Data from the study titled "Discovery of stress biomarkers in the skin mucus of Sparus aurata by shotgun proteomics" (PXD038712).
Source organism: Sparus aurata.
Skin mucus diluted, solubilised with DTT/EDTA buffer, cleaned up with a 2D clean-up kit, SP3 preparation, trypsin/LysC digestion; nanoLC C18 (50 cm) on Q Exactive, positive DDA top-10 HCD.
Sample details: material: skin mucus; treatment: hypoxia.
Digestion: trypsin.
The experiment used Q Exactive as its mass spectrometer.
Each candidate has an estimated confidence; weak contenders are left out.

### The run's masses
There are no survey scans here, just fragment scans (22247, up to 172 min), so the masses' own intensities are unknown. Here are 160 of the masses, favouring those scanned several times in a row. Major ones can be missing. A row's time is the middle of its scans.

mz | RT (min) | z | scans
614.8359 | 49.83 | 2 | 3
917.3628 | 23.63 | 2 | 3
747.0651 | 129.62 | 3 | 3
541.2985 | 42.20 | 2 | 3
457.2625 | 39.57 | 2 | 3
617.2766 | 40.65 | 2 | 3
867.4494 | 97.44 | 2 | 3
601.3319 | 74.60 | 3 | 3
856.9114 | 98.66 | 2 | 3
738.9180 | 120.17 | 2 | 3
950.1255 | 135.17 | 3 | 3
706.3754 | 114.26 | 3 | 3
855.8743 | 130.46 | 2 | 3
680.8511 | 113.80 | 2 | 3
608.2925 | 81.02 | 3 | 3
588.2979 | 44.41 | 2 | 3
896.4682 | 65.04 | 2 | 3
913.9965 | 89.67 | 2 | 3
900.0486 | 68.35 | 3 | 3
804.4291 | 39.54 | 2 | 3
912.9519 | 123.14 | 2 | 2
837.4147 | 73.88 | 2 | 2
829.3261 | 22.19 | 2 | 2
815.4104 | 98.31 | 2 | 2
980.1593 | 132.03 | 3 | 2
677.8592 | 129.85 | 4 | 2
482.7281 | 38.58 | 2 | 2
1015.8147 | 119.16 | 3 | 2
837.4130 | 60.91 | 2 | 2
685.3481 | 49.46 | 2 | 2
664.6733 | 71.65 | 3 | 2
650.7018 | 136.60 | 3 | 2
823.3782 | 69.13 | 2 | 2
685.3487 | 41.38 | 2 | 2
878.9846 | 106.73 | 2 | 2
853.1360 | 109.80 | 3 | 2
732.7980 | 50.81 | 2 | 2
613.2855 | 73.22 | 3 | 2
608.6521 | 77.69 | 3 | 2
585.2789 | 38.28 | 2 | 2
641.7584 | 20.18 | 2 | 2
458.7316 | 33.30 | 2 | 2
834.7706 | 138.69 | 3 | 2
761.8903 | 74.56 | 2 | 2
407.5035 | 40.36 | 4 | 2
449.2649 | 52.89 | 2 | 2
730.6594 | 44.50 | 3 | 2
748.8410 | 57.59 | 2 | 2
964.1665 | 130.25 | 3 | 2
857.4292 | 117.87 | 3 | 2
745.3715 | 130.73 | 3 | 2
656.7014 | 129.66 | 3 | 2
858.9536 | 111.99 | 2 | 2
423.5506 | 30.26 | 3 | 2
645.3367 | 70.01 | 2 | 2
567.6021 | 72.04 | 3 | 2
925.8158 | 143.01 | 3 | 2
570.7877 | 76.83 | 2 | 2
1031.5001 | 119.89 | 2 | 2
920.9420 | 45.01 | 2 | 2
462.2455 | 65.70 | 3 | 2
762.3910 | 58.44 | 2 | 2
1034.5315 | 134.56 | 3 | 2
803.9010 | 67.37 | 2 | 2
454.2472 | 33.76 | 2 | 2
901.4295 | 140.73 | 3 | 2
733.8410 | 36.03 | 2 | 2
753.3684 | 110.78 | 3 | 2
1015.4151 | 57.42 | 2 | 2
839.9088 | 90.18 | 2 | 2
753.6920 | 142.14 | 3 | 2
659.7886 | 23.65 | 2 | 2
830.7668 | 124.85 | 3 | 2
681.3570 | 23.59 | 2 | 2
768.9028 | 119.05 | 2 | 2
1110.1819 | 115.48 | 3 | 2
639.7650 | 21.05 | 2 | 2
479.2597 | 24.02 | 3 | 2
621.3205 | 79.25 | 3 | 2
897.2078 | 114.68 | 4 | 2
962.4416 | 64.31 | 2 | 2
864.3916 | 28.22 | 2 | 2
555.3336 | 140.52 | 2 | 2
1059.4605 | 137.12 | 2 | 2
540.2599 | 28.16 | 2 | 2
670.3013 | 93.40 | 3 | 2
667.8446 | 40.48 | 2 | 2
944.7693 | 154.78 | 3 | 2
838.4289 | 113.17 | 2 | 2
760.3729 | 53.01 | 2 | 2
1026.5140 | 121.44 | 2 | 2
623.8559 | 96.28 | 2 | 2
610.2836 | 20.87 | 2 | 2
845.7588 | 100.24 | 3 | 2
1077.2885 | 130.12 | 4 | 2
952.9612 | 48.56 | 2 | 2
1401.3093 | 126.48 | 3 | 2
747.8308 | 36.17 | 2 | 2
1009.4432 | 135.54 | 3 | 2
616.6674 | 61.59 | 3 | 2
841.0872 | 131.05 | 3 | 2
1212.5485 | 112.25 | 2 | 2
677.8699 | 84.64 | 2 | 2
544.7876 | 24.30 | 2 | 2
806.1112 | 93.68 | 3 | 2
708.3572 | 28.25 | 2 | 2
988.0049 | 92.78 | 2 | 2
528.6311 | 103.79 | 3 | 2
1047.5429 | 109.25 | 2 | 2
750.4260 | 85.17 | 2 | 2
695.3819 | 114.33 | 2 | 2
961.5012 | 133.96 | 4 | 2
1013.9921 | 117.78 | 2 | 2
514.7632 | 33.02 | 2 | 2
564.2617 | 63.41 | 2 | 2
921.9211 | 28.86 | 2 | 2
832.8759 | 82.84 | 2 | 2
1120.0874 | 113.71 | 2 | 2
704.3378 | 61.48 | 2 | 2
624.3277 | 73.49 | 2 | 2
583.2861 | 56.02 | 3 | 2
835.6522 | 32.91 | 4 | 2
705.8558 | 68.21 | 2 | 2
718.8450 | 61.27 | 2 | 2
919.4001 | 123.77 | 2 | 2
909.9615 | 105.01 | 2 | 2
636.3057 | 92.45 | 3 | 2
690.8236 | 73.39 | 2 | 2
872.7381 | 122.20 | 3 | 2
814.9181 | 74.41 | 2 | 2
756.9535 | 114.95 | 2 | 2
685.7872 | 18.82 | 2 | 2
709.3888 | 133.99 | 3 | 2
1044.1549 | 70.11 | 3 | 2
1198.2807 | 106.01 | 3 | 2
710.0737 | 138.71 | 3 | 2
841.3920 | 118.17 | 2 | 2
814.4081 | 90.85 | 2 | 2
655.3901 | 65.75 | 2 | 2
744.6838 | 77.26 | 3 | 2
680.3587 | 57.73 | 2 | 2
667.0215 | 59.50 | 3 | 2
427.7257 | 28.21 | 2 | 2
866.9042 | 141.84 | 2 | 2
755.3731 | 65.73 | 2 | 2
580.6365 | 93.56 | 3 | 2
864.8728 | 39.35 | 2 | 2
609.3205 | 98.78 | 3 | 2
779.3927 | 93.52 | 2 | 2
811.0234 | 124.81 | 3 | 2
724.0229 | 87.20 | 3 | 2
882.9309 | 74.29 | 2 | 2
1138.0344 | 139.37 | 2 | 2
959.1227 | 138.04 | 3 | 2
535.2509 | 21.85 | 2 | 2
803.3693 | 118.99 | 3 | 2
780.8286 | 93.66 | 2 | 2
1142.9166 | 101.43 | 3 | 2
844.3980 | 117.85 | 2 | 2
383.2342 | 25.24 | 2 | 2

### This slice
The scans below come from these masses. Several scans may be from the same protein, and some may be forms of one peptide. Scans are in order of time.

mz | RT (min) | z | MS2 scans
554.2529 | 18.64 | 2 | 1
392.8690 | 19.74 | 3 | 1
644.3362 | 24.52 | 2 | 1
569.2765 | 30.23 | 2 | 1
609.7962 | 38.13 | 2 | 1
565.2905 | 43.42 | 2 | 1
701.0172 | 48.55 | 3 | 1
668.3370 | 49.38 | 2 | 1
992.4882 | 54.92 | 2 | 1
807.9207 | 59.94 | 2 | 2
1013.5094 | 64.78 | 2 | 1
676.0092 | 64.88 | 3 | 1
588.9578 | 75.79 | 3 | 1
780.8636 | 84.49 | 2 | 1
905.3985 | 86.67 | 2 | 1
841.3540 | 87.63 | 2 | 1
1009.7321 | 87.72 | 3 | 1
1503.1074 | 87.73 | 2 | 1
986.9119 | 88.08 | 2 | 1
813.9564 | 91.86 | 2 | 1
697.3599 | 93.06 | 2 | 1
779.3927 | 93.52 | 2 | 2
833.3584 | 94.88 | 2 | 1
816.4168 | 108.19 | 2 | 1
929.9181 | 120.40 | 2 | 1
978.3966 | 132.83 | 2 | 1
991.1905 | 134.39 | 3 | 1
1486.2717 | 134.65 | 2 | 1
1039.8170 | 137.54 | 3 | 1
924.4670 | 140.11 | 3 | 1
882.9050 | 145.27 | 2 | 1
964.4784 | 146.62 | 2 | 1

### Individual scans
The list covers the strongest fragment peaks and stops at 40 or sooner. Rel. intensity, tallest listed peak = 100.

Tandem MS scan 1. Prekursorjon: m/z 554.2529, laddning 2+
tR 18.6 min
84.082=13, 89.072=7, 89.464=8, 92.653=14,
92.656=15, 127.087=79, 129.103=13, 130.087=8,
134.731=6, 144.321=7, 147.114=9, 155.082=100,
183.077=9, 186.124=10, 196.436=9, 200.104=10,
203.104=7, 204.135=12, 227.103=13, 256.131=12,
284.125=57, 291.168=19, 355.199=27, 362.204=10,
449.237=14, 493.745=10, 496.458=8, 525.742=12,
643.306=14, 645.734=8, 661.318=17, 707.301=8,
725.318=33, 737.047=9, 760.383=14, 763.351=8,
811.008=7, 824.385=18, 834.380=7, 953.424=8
Match: GPEVEM(ox)SASGK
Chance of being right: 99%
Fragment ions: imm K-NH3 84.08, a2+ 127.09, y1-H2O+ 129.10, y1-NH3+ 130.09, y1+ 147.11, b2+ 155.08, y2-H2O+ 186.12, y2+ 204.14, int PE 227.10, a3+ 256.13, b3+ 284.13, y3+ 291.17, y4+ 362.20, y5+ 449.24, y10-CH4SO++ 493.75, y10++ 525.74, y7-CH4SO+ 661.32, y7-H2O+ 707.30, y7+ 725.32, y8-CH4SO+ 760.38, y8+ 824.39, y9+ 953.42

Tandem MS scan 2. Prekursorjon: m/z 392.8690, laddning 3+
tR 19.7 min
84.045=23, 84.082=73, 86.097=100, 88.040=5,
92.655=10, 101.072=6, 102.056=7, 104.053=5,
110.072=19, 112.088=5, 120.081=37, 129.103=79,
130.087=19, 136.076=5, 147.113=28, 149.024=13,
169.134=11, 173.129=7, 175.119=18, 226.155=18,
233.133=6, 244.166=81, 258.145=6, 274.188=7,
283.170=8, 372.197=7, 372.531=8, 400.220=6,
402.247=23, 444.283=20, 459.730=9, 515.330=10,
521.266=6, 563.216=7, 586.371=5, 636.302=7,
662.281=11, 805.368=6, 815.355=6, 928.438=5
Match: VKGDM(ox)DASLPK
Chance of being right: 99%
Fragment ions: imm K-NH3 84.08, imm L/I 86.10, imm D 88.04, imm M 104.05, y1-H2O+ 129.10, y1-NH3+ 130.09, y1+ 147.11, y2-H2O+ 226.16, y2+ 244.17, b4+ 400.22, y4+ 444.28, b6+ 662.28

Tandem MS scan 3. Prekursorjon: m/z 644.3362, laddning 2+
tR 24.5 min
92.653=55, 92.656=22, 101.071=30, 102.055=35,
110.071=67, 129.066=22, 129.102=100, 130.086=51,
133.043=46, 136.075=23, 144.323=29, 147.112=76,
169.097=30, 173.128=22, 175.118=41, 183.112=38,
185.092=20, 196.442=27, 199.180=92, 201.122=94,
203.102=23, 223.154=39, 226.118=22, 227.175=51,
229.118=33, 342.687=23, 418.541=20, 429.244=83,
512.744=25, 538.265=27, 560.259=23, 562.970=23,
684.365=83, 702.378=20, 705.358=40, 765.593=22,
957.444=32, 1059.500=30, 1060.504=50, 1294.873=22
Match: not identified

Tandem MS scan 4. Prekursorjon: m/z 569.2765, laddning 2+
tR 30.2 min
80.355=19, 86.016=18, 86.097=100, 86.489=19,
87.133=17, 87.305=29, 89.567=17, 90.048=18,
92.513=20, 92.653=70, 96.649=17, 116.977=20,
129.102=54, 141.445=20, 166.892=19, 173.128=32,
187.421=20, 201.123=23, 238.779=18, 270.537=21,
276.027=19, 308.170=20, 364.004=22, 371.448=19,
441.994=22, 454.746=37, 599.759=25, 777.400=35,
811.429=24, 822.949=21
Match: LSC(cam)SLEEATK
Chance of being right: 60%
Fragment ions: imm L/I 86.10, y1-H2O+ 129.10, a2+ 173.13, b2+ 201.12, y7+ 777.40

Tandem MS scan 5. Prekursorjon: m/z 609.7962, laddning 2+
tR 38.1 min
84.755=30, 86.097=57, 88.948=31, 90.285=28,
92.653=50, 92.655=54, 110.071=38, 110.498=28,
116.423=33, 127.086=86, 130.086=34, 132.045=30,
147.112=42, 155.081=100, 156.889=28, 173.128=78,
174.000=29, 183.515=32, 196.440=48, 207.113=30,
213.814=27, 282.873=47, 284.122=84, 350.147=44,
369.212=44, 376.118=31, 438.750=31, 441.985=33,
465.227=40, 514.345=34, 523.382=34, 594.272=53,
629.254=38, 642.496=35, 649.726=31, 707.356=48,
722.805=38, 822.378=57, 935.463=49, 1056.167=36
Match: GPEIDIESSSGK
Chance of being right: 99%
Fragment ions: imm L/I 86.10, a2+ 127.09, y1-NH3+ 130.09, y1+ 147.11, b2+ 155.08, b3+ 284.12, y5+ 465.23, y6+ 594.27, y7+ 707.36, y8+ 822.38, y9+ 935.46

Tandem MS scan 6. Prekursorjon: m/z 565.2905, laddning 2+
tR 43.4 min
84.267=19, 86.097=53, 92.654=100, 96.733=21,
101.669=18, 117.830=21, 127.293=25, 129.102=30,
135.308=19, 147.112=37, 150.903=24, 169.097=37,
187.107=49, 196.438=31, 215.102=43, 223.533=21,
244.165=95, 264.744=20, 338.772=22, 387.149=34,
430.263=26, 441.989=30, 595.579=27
Match: VDGDVDVSVPK
Chance of being right: 99%
Fragment ions: y1-H2O+ 129.10, y1+ 147.11, a2+ 187.11, b2+ 215.10, y2+ 244.17, b4+ 387.15, y4+ 430.26

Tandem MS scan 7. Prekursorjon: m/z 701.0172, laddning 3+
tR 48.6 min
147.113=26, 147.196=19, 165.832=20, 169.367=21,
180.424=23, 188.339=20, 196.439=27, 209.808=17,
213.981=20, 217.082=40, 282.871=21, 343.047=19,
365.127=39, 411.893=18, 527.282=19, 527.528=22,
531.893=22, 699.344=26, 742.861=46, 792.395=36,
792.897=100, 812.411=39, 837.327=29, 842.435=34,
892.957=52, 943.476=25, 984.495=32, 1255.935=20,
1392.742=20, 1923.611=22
Match: no peptide assigned

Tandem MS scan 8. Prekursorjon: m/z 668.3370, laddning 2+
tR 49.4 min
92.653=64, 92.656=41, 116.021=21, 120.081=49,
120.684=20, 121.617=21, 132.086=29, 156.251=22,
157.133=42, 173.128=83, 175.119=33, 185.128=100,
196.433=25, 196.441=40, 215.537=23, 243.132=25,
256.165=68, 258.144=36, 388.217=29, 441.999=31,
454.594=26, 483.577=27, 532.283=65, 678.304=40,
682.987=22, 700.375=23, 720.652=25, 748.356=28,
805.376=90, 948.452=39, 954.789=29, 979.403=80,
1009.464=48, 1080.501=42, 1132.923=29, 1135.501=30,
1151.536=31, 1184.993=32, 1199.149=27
Match: ALAAGFGTN(deam)ANATR
Chance of being right: 95%
Fragment ions: imm F 120.08, a2+ 157.13, y1+ 175.12, b2+ 185.13, b3+ 256.17, y5+ 532.28, y7+ 748.36, y8+ 805.38, y10+ 1009.46, y11+ 1080.50, y12+ 1151.54

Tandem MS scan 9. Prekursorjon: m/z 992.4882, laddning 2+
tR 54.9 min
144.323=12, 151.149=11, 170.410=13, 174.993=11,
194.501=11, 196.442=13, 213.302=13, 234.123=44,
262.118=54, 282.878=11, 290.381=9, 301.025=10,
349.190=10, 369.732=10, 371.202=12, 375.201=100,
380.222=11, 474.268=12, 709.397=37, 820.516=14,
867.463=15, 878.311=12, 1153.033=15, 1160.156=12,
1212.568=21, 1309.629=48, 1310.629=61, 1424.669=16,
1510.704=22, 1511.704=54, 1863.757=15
Match: NFLVSNPNC(cam)ASAPQLHSK
Chance of being right: 90%
Fragment ions: a2+ 234.12, b2+ 262.12, y3+ 371.20, b3+ 375.20, b4+ 474.27, y6+ 709.40, y8+ 867.46, y11+ 1212.57, y12+ 1309.63, y12+ 13C 1310.63, y14+ 1510.70

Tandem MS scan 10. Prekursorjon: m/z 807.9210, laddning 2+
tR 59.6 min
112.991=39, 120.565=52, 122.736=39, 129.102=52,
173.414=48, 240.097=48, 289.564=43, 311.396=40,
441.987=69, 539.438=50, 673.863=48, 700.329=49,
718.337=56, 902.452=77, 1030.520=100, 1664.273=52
Match: LTEQLQALQEEGQK
Chance of being right: 60%
Fragment ions: y1-H2O+ 129.10, y6-H2O+ 700.33, y6+ 718.34, y8+ 902.45, y9+ 1030.52

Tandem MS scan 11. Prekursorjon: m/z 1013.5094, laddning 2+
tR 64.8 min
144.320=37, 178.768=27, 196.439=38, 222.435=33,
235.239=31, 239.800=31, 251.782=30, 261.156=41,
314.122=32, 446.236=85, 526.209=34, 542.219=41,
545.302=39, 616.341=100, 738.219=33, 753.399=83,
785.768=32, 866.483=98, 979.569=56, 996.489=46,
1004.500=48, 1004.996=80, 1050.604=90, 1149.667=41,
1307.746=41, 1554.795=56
Match: QTAGNSC(cam)GTVALLHAVANNK
Chance of being right: 99%
Fragment ions: y2+ 261.16, y4+ 446.24, b6-NH3+ 542.22, y5+ 545.30, y6+ 616.34, y7+ 753.40, y8+ 866.48, y9+ 979.57, p-H2O++ 1004.50, p-NH3++ 1005.00, y10+ 1050.60, y11+ 1149.67, y13+ 1307.75, y15+ 1554.80

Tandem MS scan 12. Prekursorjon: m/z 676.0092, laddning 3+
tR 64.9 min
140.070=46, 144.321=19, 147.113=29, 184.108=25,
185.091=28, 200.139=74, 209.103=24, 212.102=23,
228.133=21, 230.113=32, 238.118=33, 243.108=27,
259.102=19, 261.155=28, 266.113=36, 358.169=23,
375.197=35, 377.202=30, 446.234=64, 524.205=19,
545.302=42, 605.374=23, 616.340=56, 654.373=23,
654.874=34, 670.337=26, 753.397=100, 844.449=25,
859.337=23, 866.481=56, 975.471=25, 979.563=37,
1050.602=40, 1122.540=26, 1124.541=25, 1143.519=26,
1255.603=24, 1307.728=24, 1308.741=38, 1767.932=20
Same neutral mass as scan 11, at another charge and at about the same time. The peaks in common include that scan's y4+, y5+, y6+, y7+, y8+, y9+, y10+ and y13+.
Match: QTAGNSC(cam)GTVALLHAVANNK
Chance of being right: 99%
Fragment ions: y1+ 147.11, int HA 209.10, b2-H2O+ 212.10, b2+ 230.11, int AGN 243.11, int GNS 259.10, y2+ 261.16, b4+ 358.17, y3+ 375.20, y7++ 377.20, y4+ 446.23, y5+ 545.30, y6+ 616.34, y13++ 654.37, y13++ 13C 654.87, p-NH3+++ 670.34, y7+ 753.40, b9-H2O+ 859.34, y8+ 866.48, y9+ 979.56, y10+ 1050.60, b13-H2O+ 1255.60, y13+ 1307.73, y13+ 13C 1308.74

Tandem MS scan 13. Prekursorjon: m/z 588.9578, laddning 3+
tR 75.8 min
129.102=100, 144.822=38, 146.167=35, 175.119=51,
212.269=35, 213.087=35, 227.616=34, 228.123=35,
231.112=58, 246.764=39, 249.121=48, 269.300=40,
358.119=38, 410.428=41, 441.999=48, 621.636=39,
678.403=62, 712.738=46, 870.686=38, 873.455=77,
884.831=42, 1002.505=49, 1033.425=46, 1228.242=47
Match: none found

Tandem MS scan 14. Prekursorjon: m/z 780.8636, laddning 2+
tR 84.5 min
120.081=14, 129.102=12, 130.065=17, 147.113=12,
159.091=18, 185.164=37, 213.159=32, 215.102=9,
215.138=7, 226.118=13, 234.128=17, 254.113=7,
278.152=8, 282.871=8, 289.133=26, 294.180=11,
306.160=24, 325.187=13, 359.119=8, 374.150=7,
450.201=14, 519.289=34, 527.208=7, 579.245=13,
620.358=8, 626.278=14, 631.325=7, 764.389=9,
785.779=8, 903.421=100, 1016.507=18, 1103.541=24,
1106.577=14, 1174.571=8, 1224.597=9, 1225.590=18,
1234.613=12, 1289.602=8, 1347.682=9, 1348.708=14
Match: GDVDASLPNIEGDMK
Chance of being right: 99%
Fragment ions: y1-H2O+ 129.10, y1+ 147.11, b3-H2O+ 254.11, y2+ 278.15, int LPN 325.19, y4+ 450.20, b6-H2O+ 527.21, y5+ 579.25, int PNIEGD 626.28, y8+ 903.42, y9+ 1016.51, y10+ 1103.54, y11+ 1174.57, y12+ 1289.60

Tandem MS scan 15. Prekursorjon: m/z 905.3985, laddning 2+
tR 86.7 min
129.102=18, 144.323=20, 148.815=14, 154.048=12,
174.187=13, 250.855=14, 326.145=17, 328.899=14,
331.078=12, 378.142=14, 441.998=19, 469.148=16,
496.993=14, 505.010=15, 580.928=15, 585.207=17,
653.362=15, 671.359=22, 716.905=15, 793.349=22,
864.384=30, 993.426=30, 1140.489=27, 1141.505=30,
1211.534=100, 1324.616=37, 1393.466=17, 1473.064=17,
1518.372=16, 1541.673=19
Match: GPNGC(cam)IAFEAAESEAMR
Chance of being right: 99%
Fragment ions: b4+ 326.15, b5-NH3+ 469.15, y7+ 793.35, y8+ 864.38, y9+ 993.43, y10+ 1140.49, y11+ 1211.53, y12+ 1324.62, y14+ 1541.67

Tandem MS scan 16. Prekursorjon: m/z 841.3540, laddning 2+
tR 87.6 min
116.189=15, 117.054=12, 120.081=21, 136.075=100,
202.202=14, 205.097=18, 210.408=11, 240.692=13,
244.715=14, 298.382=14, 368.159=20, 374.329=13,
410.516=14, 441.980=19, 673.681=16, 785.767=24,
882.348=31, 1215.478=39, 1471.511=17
Match: FGYVDFASEEDM(ox)QK
Chance of being right: 90%
Fragment ions: imm F 120.08, imm Y 136.08, b2+ 205.10, b3+ 368.16, y7+ 882.35, y10+ 1215.48

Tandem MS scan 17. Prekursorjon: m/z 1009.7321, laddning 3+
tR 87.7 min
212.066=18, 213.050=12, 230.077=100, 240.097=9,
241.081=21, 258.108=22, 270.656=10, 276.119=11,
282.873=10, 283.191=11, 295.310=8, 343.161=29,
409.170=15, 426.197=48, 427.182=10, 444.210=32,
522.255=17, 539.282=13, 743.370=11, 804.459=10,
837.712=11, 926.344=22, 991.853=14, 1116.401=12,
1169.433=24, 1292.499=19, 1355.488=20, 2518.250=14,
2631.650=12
Match: DNLTLWTSDHAC(cam)EEGEGGEGGEEQQEQ with a sodium ion in place of a proton (+21.982 Da) (unlocalised)
Chance of being right: 40%
Fragment ions: b2-H2O+ 212.07, b2-NH3+ 213.05, b2+ 230.08, y2-H2O+ 258.11, y2+ 276.12, b3+ 343.16, b4-H2O+ 426.20, b4-NH3+ 427.18, b4+ 444.21, b5-H2O+ 539.28, b6+ 743.37, y8+ 926.34, y11+ 1169.43, y23++ 1292.50, y13+ 1355.49

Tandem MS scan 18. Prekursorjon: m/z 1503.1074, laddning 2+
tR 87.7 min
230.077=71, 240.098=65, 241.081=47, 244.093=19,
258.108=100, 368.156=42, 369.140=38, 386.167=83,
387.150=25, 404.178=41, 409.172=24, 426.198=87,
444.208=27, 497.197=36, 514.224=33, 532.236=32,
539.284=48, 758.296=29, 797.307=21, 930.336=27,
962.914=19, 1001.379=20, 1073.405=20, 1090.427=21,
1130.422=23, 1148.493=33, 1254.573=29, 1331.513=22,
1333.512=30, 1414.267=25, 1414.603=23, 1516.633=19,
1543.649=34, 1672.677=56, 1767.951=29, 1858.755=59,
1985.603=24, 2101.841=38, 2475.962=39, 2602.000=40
Match: DNLTLWTSDHAC(cam)EEGEGGEGGEEQQEQ
Chance of being right: 90%
Fragment ions: b2+ 230.08, int GEG 244.09, y2-H2O+ 258.11, y3-H2O+ 386.17, y3-NH3+ 387.15, y3+ 404.18, b4-H2O+ 426.20, b4+ 444.21, y4-H2O+ 514.22, y4+ 532.24, b5-H2O+ 539.28, y10-NH3+ 1073.41, y10+ 1090.43, y11-NH3+ 1130.42, b11+ 1254.57, y13+ 1333.51, b12+ 1414.60, b13+ 1543.65, b14+ 1672.68, b16+ 1858.76, b19+ 2101.84

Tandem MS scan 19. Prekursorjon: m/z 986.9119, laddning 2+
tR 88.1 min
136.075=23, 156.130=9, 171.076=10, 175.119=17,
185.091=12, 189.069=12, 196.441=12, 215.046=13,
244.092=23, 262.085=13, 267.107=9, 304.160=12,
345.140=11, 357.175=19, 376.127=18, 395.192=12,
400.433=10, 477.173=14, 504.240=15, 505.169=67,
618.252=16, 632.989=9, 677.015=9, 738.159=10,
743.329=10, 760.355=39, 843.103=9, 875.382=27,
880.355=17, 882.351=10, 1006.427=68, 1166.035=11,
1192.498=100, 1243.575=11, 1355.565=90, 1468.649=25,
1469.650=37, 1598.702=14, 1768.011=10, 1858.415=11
Match: C(cam)TNELYWMDQQAEER
Chance of being right: 99%
Fragment ions: imm Y 136.08, y1+ 175.12, int NE 244.09, b2+ 262.09, y2+ 304.16, int TNE 345.14, int NEL 357.18, b3+ 376.13, a4+ 477.17, y4+ 504.24, b4+ 505.17, b5+ 618.25, y6-NH3+ 743.33, y6+ 760.36, y7+ 875.38, y8+ 1006.43, y9+ 1192.50, y10+ 1355.57, y11+ 1468.65, y11+ 13C 1469.65

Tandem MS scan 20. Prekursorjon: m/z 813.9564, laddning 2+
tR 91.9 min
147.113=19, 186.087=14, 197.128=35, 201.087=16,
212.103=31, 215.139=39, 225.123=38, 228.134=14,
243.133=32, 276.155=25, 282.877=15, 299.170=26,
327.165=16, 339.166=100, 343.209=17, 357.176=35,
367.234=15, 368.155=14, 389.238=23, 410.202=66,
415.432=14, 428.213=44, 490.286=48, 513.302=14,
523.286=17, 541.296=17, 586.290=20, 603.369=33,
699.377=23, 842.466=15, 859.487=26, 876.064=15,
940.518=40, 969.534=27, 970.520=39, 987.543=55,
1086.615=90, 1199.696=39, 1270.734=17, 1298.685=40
Match: ELNALVQQQLTLEK
Chance of being right: 99%
Fragment ions: y1+ 147.11, int NA 186.09, a2+ 215.14, b2-H2O+ 225.12, int LN 228.13, b2+ 243.13, y2+ 276.16, int LNA 299.17, b3-H2O+ 339.17, b3+ 357.18, y3+ 389.24, b4-H2O+ 410.20, b4+ 428.21, y4+ 490.29, a5+ 513.30, b5-H2O+ 523.29, b5+ 541.30, y5+ 603.37, y7-NH3+ 842.47, y7+ 859.49, y8-H2O+ 969.53, y8-NH3+ 970.52, y8+ 987.54, y9+ 1086.62, y10+ 1199.70, y11+ 1270.73
Likely interfering peptide: EAEPNFQLLENPAR [z=2] - b2+ 201.09, y3+ 343.21, y5+ 586.29, y6+ 699.38, y8+ 940.52, y11+ 1298.69

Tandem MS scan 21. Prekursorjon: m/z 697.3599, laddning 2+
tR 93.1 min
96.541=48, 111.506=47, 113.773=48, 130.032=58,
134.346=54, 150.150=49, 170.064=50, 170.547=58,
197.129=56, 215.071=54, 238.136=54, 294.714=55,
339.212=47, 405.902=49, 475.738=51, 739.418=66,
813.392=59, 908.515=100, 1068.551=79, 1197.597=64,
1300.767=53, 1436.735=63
Match: VPEC(cam)LYSLGSLR
Chance of being right: 90%
Fragment ions: b2+ 197.13, y8+ 908.52, y9+ 1068.55, y10+ 1197.60

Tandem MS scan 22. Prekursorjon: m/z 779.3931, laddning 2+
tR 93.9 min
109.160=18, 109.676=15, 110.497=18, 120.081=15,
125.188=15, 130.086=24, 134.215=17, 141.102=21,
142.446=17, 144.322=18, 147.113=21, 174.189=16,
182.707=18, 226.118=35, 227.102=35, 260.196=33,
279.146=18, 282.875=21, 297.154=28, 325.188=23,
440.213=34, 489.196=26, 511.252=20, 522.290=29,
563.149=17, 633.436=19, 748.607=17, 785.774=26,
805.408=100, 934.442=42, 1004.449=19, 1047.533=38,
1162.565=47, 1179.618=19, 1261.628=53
Match: APQVDIEGPEFDIK
Chance of being right: 99%
Fragment ions: imm F 120.08, y1-NH3+ 130.09, a2+ 141.10, y1+ 147.11, int PQ 226.12, int PE 227.10, y2+ 260.20, b3-H2O+ 279.15, b3+ 297.15, int PQV 325.19, int PQVD 440.21, int PEFD 489.20, b5+ 511.25, y4+ 522.29, y7+ 805.41, y8+ 934.44, y9+ 1047.53, y10+ 1162.57, y11+ 1261.63

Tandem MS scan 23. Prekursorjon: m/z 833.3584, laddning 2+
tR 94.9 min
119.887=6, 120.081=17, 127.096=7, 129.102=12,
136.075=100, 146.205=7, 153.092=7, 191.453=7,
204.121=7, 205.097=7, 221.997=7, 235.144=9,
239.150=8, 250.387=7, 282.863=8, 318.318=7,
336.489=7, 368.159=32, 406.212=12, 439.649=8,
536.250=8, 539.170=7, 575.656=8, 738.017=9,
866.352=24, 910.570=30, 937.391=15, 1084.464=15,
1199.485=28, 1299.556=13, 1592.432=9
Against scan 16, this peptide measures about 15.99 Da lighter. The peaks in common include scan 16's b2+ and b3+. Shifted by that mass: that scan's y7+ to 866.35, y10+ to 1199.49.
Match: FGYVDFASEEDMQK
Chance of being right: 99%
Fragment ions: imm F 120.08, y1-H2O+ 129.10, imm Y 136.08, b2+ 205.10, b3+ 368.16, y3+ 406.21, y7+ 866.35, y8+ 937.39, y9+ 1084.46, y10+ 1199.49

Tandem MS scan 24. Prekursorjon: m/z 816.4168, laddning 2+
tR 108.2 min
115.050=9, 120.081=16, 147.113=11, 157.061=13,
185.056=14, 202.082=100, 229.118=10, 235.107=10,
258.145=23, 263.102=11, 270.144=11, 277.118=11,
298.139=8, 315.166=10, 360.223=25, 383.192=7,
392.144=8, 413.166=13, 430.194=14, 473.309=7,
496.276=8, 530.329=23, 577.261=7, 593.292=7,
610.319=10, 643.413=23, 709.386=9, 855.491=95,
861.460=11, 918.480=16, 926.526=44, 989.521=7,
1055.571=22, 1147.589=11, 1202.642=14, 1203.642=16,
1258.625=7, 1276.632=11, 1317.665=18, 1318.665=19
Match: SNIDFEAPDLGINVK
Chance of being right: 99%
Fragment ions: imm F 120.08, y1+ 147.11, b2-NH3+ 185.06, b2+ 202.08, int ID 229.12, int DF-CO 235.11, int DF 263.10, int FE 277.12, b3-NH3+ 298.14, b3+ 315.17, y3+ 360.22, int PDLG 383.19, int DFE 392.14, b4-NH3+ 413.17, b4+ 430.19, y4+ 473.31, int PDLGI 496.28, y5+ 530.33, b5+ 577.26, int PDLGIN 610.32, y6+ 643.41, y8+ 855.49, y9+ 926.53, y10+ 1055.57, y11+ 1202.64, y11+ 13C 1203.64, y12+ 1317.67, y12+ 13C 1318.67

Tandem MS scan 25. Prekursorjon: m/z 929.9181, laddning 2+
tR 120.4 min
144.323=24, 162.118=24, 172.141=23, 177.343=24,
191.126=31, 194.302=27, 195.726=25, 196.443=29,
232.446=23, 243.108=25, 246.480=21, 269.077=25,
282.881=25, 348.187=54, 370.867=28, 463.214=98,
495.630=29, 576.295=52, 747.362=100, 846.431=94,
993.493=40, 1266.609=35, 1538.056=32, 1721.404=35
Match: SEGDGFC(cam)LFVGNLN(deam)SNK
Chance of being right: 85%
Fragment ions: y3+ 348.19, y4+ 463.21, y5+ 576.30, y7+ 747.36, y8+ 846.43, y9+ 993.49, y11+ 1266.61

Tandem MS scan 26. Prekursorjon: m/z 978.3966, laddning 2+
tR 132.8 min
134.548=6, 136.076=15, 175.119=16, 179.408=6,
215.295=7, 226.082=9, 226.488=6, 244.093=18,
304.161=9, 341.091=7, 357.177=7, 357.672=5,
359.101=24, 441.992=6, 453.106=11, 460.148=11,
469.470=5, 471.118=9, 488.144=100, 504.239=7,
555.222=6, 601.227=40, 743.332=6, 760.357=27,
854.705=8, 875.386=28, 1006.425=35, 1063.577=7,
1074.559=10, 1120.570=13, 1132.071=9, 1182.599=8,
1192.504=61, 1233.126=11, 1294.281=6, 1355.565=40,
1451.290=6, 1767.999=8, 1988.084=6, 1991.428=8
Relative to scan 19, the neutral mass is about 17.03 Da lighter. Shared peaks include that scan's y1+, y2+, y4+, y6+, y7+, y8+, y9+ and y10+. Moved by the same mass: scan 19's b3+ to 359.10, b4+ to 488.14, b5+ to 601.23.
Match: C(cam)TN(-nh3)ELYWMDQQAEER
Chance of being right: 75%
Fragment ions: imm Y 136.08, y1+ 175.12, int DQ 244.09, y2+ 304.16, b3-H2O+ 341.09, b3+ 359.10, a4+ 460.15, b4-NH3+ 471.12, b4+ 488.14, y4+ 504.24, b5+ 601.23, y6-NH3+ 743.33, y6+ 760.36, y7+ 875.39, y8+ 1006.43, y9+ 1192.50, y10+ 1355.57

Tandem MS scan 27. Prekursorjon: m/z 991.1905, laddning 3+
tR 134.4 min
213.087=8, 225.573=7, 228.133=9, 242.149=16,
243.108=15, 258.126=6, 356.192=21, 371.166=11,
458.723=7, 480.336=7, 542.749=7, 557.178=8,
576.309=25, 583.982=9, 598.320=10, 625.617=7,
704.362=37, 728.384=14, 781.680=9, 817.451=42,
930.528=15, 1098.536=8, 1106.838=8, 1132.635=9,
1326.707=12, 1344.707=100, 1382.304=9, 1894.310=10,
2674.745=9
Match: LQNLEFAQSLLNQQPDTTIIQSTNVR
Chance of being right: 90%
Fragment ions: int PD 213.09, int NL 228.13, b2+ 242.15, int QN 243.11, b3+ 356.19, int NQQ 371.17, y5+ 576.31, b5+ 598.32, y6+ 704.36, y13-NH3++ 728.38, y7+ 817.45, y8+ 930.53, y10+ 1132.64, y12-H2O+ 1326.71, y12+ 1344.71

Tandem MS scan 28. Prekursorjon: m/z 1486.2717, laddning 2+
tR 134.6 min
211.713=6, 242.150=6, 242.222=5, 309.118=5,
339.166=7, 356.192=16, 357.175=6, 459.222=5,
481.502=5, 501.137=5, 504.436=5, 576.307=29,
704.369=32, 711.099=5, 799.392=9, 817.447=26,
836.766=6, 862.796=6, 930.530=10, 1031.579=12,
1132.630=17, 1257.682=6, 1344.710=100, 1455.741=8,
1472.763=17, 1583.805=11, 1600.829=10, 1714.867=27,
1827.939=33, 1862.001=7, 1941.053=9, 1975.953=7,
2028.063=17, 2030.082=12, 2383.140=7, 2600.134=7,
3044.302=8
The same neutral mass as scan 27, at another charge and at about the same time. Recurring here: scan 27's b2+, b3+, y5+, y6+, y7+, y8+, y10+ and y12+.
Match: LQNLEFAQSLLNQQPDTTIIQSTNVR
Chance of being right: 99%
Fragment ions: b2+ 242.15, b3-NH3+ 339.17, b3+ 356.19, int NLE 357.18, y5+ 576.31, y6+ 704.37, b7-NH3+ 799.39, y7+ 817.45, y8+ 930.53, y9+ 1031.58, y10+ 1132.63, b11+ 1257.68, y12+ 1344.71, y13-NH3+ 1455.74, y13+ 1472.76, y14-NH3+ 1583.81, y14+ 1600.83, y15+ 1714.87, y16+ 1827.94, y17+ 1941.05, y18+ 2028.06

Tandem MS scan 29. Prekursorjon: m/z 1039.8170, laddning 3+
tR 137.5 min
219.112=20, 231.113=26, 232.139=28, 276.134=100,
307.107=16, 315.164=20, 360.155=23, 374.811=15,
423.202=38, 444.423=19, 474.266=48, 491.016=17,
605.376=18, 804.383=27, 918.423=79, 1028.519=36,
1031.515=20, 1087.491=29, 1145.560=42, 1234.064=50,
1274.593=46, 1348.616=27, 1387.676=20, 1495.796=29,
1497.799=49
Match: GFAFVEFESTDDAKDALENLNNTDIEGR
Chance of being right: 90%
Fragment ions: int FA 219.11, y2+ 232.14, b3+ 276.13, int DAK 315.16, b4+ 423.20, y4+ 474.27, y7+ 804.38, y8+ 918.42, y9+ 1031.52, y20-NH3++ 1087.49, y10+ 1145.56, y22++ 1234.06, y11+ 1274.59, y12+ 1387.68

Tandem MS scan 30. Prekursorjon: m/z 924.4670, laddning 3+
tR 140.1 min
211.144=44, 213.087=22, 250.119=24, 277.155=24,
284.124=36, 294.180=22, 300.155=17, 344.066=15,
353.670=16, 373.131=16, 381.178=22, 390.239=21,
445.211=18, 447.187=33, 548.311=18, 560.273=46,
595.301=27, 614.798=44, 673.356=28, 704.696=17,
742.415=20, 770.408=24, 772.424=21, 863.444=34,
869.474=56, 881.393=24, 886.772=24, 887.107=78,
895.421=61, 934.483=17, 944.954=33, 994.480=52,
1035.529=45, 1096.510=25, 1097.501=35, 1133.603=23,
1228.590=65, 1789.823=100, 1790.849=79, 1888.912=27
Match: LPPGEYLIVPSTFEPHLNGDFC(cam)IR
Chance of being right: 90%
Fragment ions: b2+ 211.14, int PGE 284.12, int PPGE 381.18, int YLI 390.24, int PGEY 447.19, int PGEYL 560.27, y4+ 595.30, y10++ 614.80, int PGEYLI 673.36, a7+ 742.42, b7+ 770.41, y7+ 881.39, y23+++ 886.77, y15++ 895.42, y16++ 944.95, y8+ 994.48, y10+ 1228.59, y15+ 1789.82, y16+ 1888.91

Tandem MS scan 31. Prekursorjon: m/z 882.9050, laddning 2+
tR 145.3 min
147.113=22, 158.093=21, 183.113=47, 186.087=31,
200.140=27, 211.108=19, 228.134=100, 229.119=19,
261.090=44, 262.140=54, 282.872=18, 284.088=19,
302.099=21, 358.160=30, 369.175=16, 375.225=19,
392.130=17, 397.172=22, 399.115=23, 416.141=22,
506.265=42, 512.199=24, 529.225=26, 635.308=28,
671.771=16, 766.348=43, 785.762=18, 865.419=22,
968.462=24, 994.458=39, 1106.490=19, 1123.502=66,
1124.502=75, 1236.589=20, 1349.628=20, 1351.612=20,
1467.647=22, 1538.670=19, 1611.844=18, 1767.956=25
Match: INADDIEEVMEMLDK
Chance of being right: 99%
Fragment ions: y1+ 147.11, int NA-CO 158.09, int NA 186.09, a2+ 200.14, b2-NH3+ 211.11, b2+ 228.13, int DI 229.12, int ME 261.09, y2+ 262.14, int ADD 302.10, int DIE 358.16, y3+ 375.23, int MEM 392.13, b4-NH3+ 397.17, int NADD 416.14, y4+ 506.27, b5-NH3+ 512.20, b5+ 529.23, y5+ 635.31, y6+ 766.35, y7+ 865.42, y8+ 994.46, y9+ 1123.50, y9+ 13C 1124.50, y10+ 1236.59, y11+ 1351.61

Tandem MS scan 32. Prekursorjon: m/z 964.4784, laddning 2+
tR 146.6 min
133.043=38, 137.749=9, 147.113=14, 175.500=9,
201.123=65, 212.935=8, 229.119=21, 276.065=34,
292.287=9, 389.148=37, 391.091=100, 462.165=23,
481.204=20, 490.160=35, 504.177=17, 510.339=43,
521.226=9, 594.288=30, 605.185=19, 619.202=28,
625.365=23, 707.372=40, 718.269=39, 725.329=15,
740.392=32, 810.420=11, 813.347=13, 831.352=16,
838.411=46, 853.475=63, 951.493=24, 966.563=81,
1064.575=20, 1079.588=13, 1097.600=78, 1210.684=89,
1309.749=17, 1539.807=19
Match: DIC(cam)DDVLMLLDDHLIK
Chance of being right: 99%
Fragment ions: imm C(cam) 133.04, y1+ 147.11, a2+ 201.12, b2+ 229.12, int C(cam)D 276.07, b3+ 389.15, int C(cam)DD 391.09, int LDDH 481.20, int C(cam)DDV 490.16, b4+ 504.18, y4+ 510.34, b5+ 619.20, y5+ 625.37, b6+ 718.27, y6+ 740.39, b7-H2O+ 813.35, b7+ 831.35, y7+ 853.48, y8+ 966.56, y9-H2O+ 1079.59, y9+ 1097.60, y10+ 1210.68, y11+ 1309.75, y13+ 1539.81

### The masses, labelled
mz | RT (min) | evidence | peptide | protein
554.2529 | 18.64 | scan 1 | GPEVEM(ox)SASGK | AHNAK
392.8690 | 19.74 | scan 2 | VKGDM(ox)DASLPK | AHNAK
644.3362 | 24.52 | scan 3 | unknown | -
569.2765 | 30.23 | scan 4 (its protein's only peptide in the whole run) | LSC(cam)SLEEATK (uncertain) | UPF2, if the peptide is right (rests on one peptide)
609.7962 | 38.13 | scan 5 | GPEIDIESSSGK | AHNAK
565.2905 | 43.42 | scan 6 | VDGDVDVSVPK | AHNAK
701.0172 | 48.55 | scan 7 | unknown | -
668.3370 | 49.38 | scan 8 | ALAAGFGTN(deam)ANATR | calpain-2 (U5YQL7)
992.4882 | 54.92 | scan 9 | NFLVSNPNC(cam)ASAPQLHSK | PPL
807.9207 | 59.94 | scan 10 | LTEQLQALQEEGQK (uncertain) | SMC2, if the peptide is right
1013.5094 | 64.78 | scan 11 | QTAGNSC(cam)GTVALLHAVANNK | UCHL1
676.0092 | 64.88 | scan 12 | QTAGNSC(cam)GTVALLHAVANNK | UCHL1
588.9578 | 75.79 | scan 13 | unknown | -
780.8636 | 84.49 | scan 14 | GDVDASLPNIEGDMK | AHNAK
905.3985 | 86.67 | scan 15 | GPNGC(cam)IAFEAAESEAMR | MTPN
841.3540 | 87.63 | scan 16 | FGYVDFASEEDM(ox)QK | ncl
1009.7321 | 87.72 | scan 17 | DNLTLWTSDHAC(cam)EEGEGGEGGEEQQEQ, carrying a sodium ion in place of a proton (+21.982 Da) at an undetermined site (only a guess) | ywhaq, if the peptide is right
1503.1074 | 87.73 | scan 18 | DNLTLWTSDHAC(cam)EEGEGGEGGEEQQEQ | ywhaq
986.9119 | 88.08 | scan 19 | C(cam)TNELYWMDQQAEER | PPL
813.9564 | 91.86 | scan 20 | ELNALVQQQLTLEK | PPL
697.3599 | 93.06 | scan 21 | VPEC(cam)LYSLGSLR | FLII
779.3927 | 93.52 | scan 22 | APQVDIEGPEFDIK | AHNAK
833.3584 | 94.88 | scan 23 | FGYVDFASEEDMQK | ncl
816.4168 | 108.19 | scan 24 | SNIDFEAPDLGINVK | AHNAK
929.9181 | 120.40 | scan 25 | SEGDGFC(cam)LFVGNLN(deam)SNK | ncl
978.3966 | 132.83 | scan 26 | C(cam)TN(-nh3)ELYWMDQQAEER (uncertain) | PPL, if the peptide is right
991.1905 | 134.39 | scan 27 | LQNLEFAQSLLNQQPDTTIIQSTNVR | PPL
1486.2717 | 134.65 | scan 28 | LQNLEFAQSLLNQQPDTTIIQSTNVR | PPL
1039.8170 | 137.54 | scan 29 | GFAFVEFESTDDAKDALENLNNTDIEGR | ncl
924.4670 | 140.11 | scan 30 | LPPGEYLIVPSTFEPHLNGDFC(cam)IR | calpain-2 (U5YQL7)
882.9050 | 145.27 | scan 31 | INADDIEEVMEMLDK | s100w
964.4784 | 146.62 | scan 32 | DIC(cam)DDVLMLLDDHLIK | ywhaq

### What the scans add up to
- Scans 1, 2, 5, 6, 14, 22 and 24: 7 peptides of AHNAK nucleoprotein (AHNAK, A0A671VWS5). These scans cover residues 1182-1192, 3543-3556, 4058-4072, 4134-4145, 5715-5725, 6050-6064 and 6418-6428 of its 6582 residues.
- Scans 8 and 30: 2 peptides of calpain-2 (U5YQL7). These scans cover residues 13-26 and 474-497 of its 697 residues.
- Scans 9, 19, 20, 27 and 28: 4 peptides of Periplakin (PPL, A0A671V0I1). These scans cover residues 218-232, 572-589, 857-882 and 1480-1493 of its 1758 residues. Scan 26 may belong here too.
- Scans 16, 23, 25 and 29: 3 peptides of Nucleolin (ncl, A0A671Z3U5). These scans cover residues 263-279, 310-323 and 485-512 of its 694 residues.
- Scans 18 and 32: 2 peptides of 14-3-3 domain-containing protein (ywhaq, A0A671YNB7). These scans cover residues 105-120 and 241-267 of its 267 residues. Scan 17 may belong here too.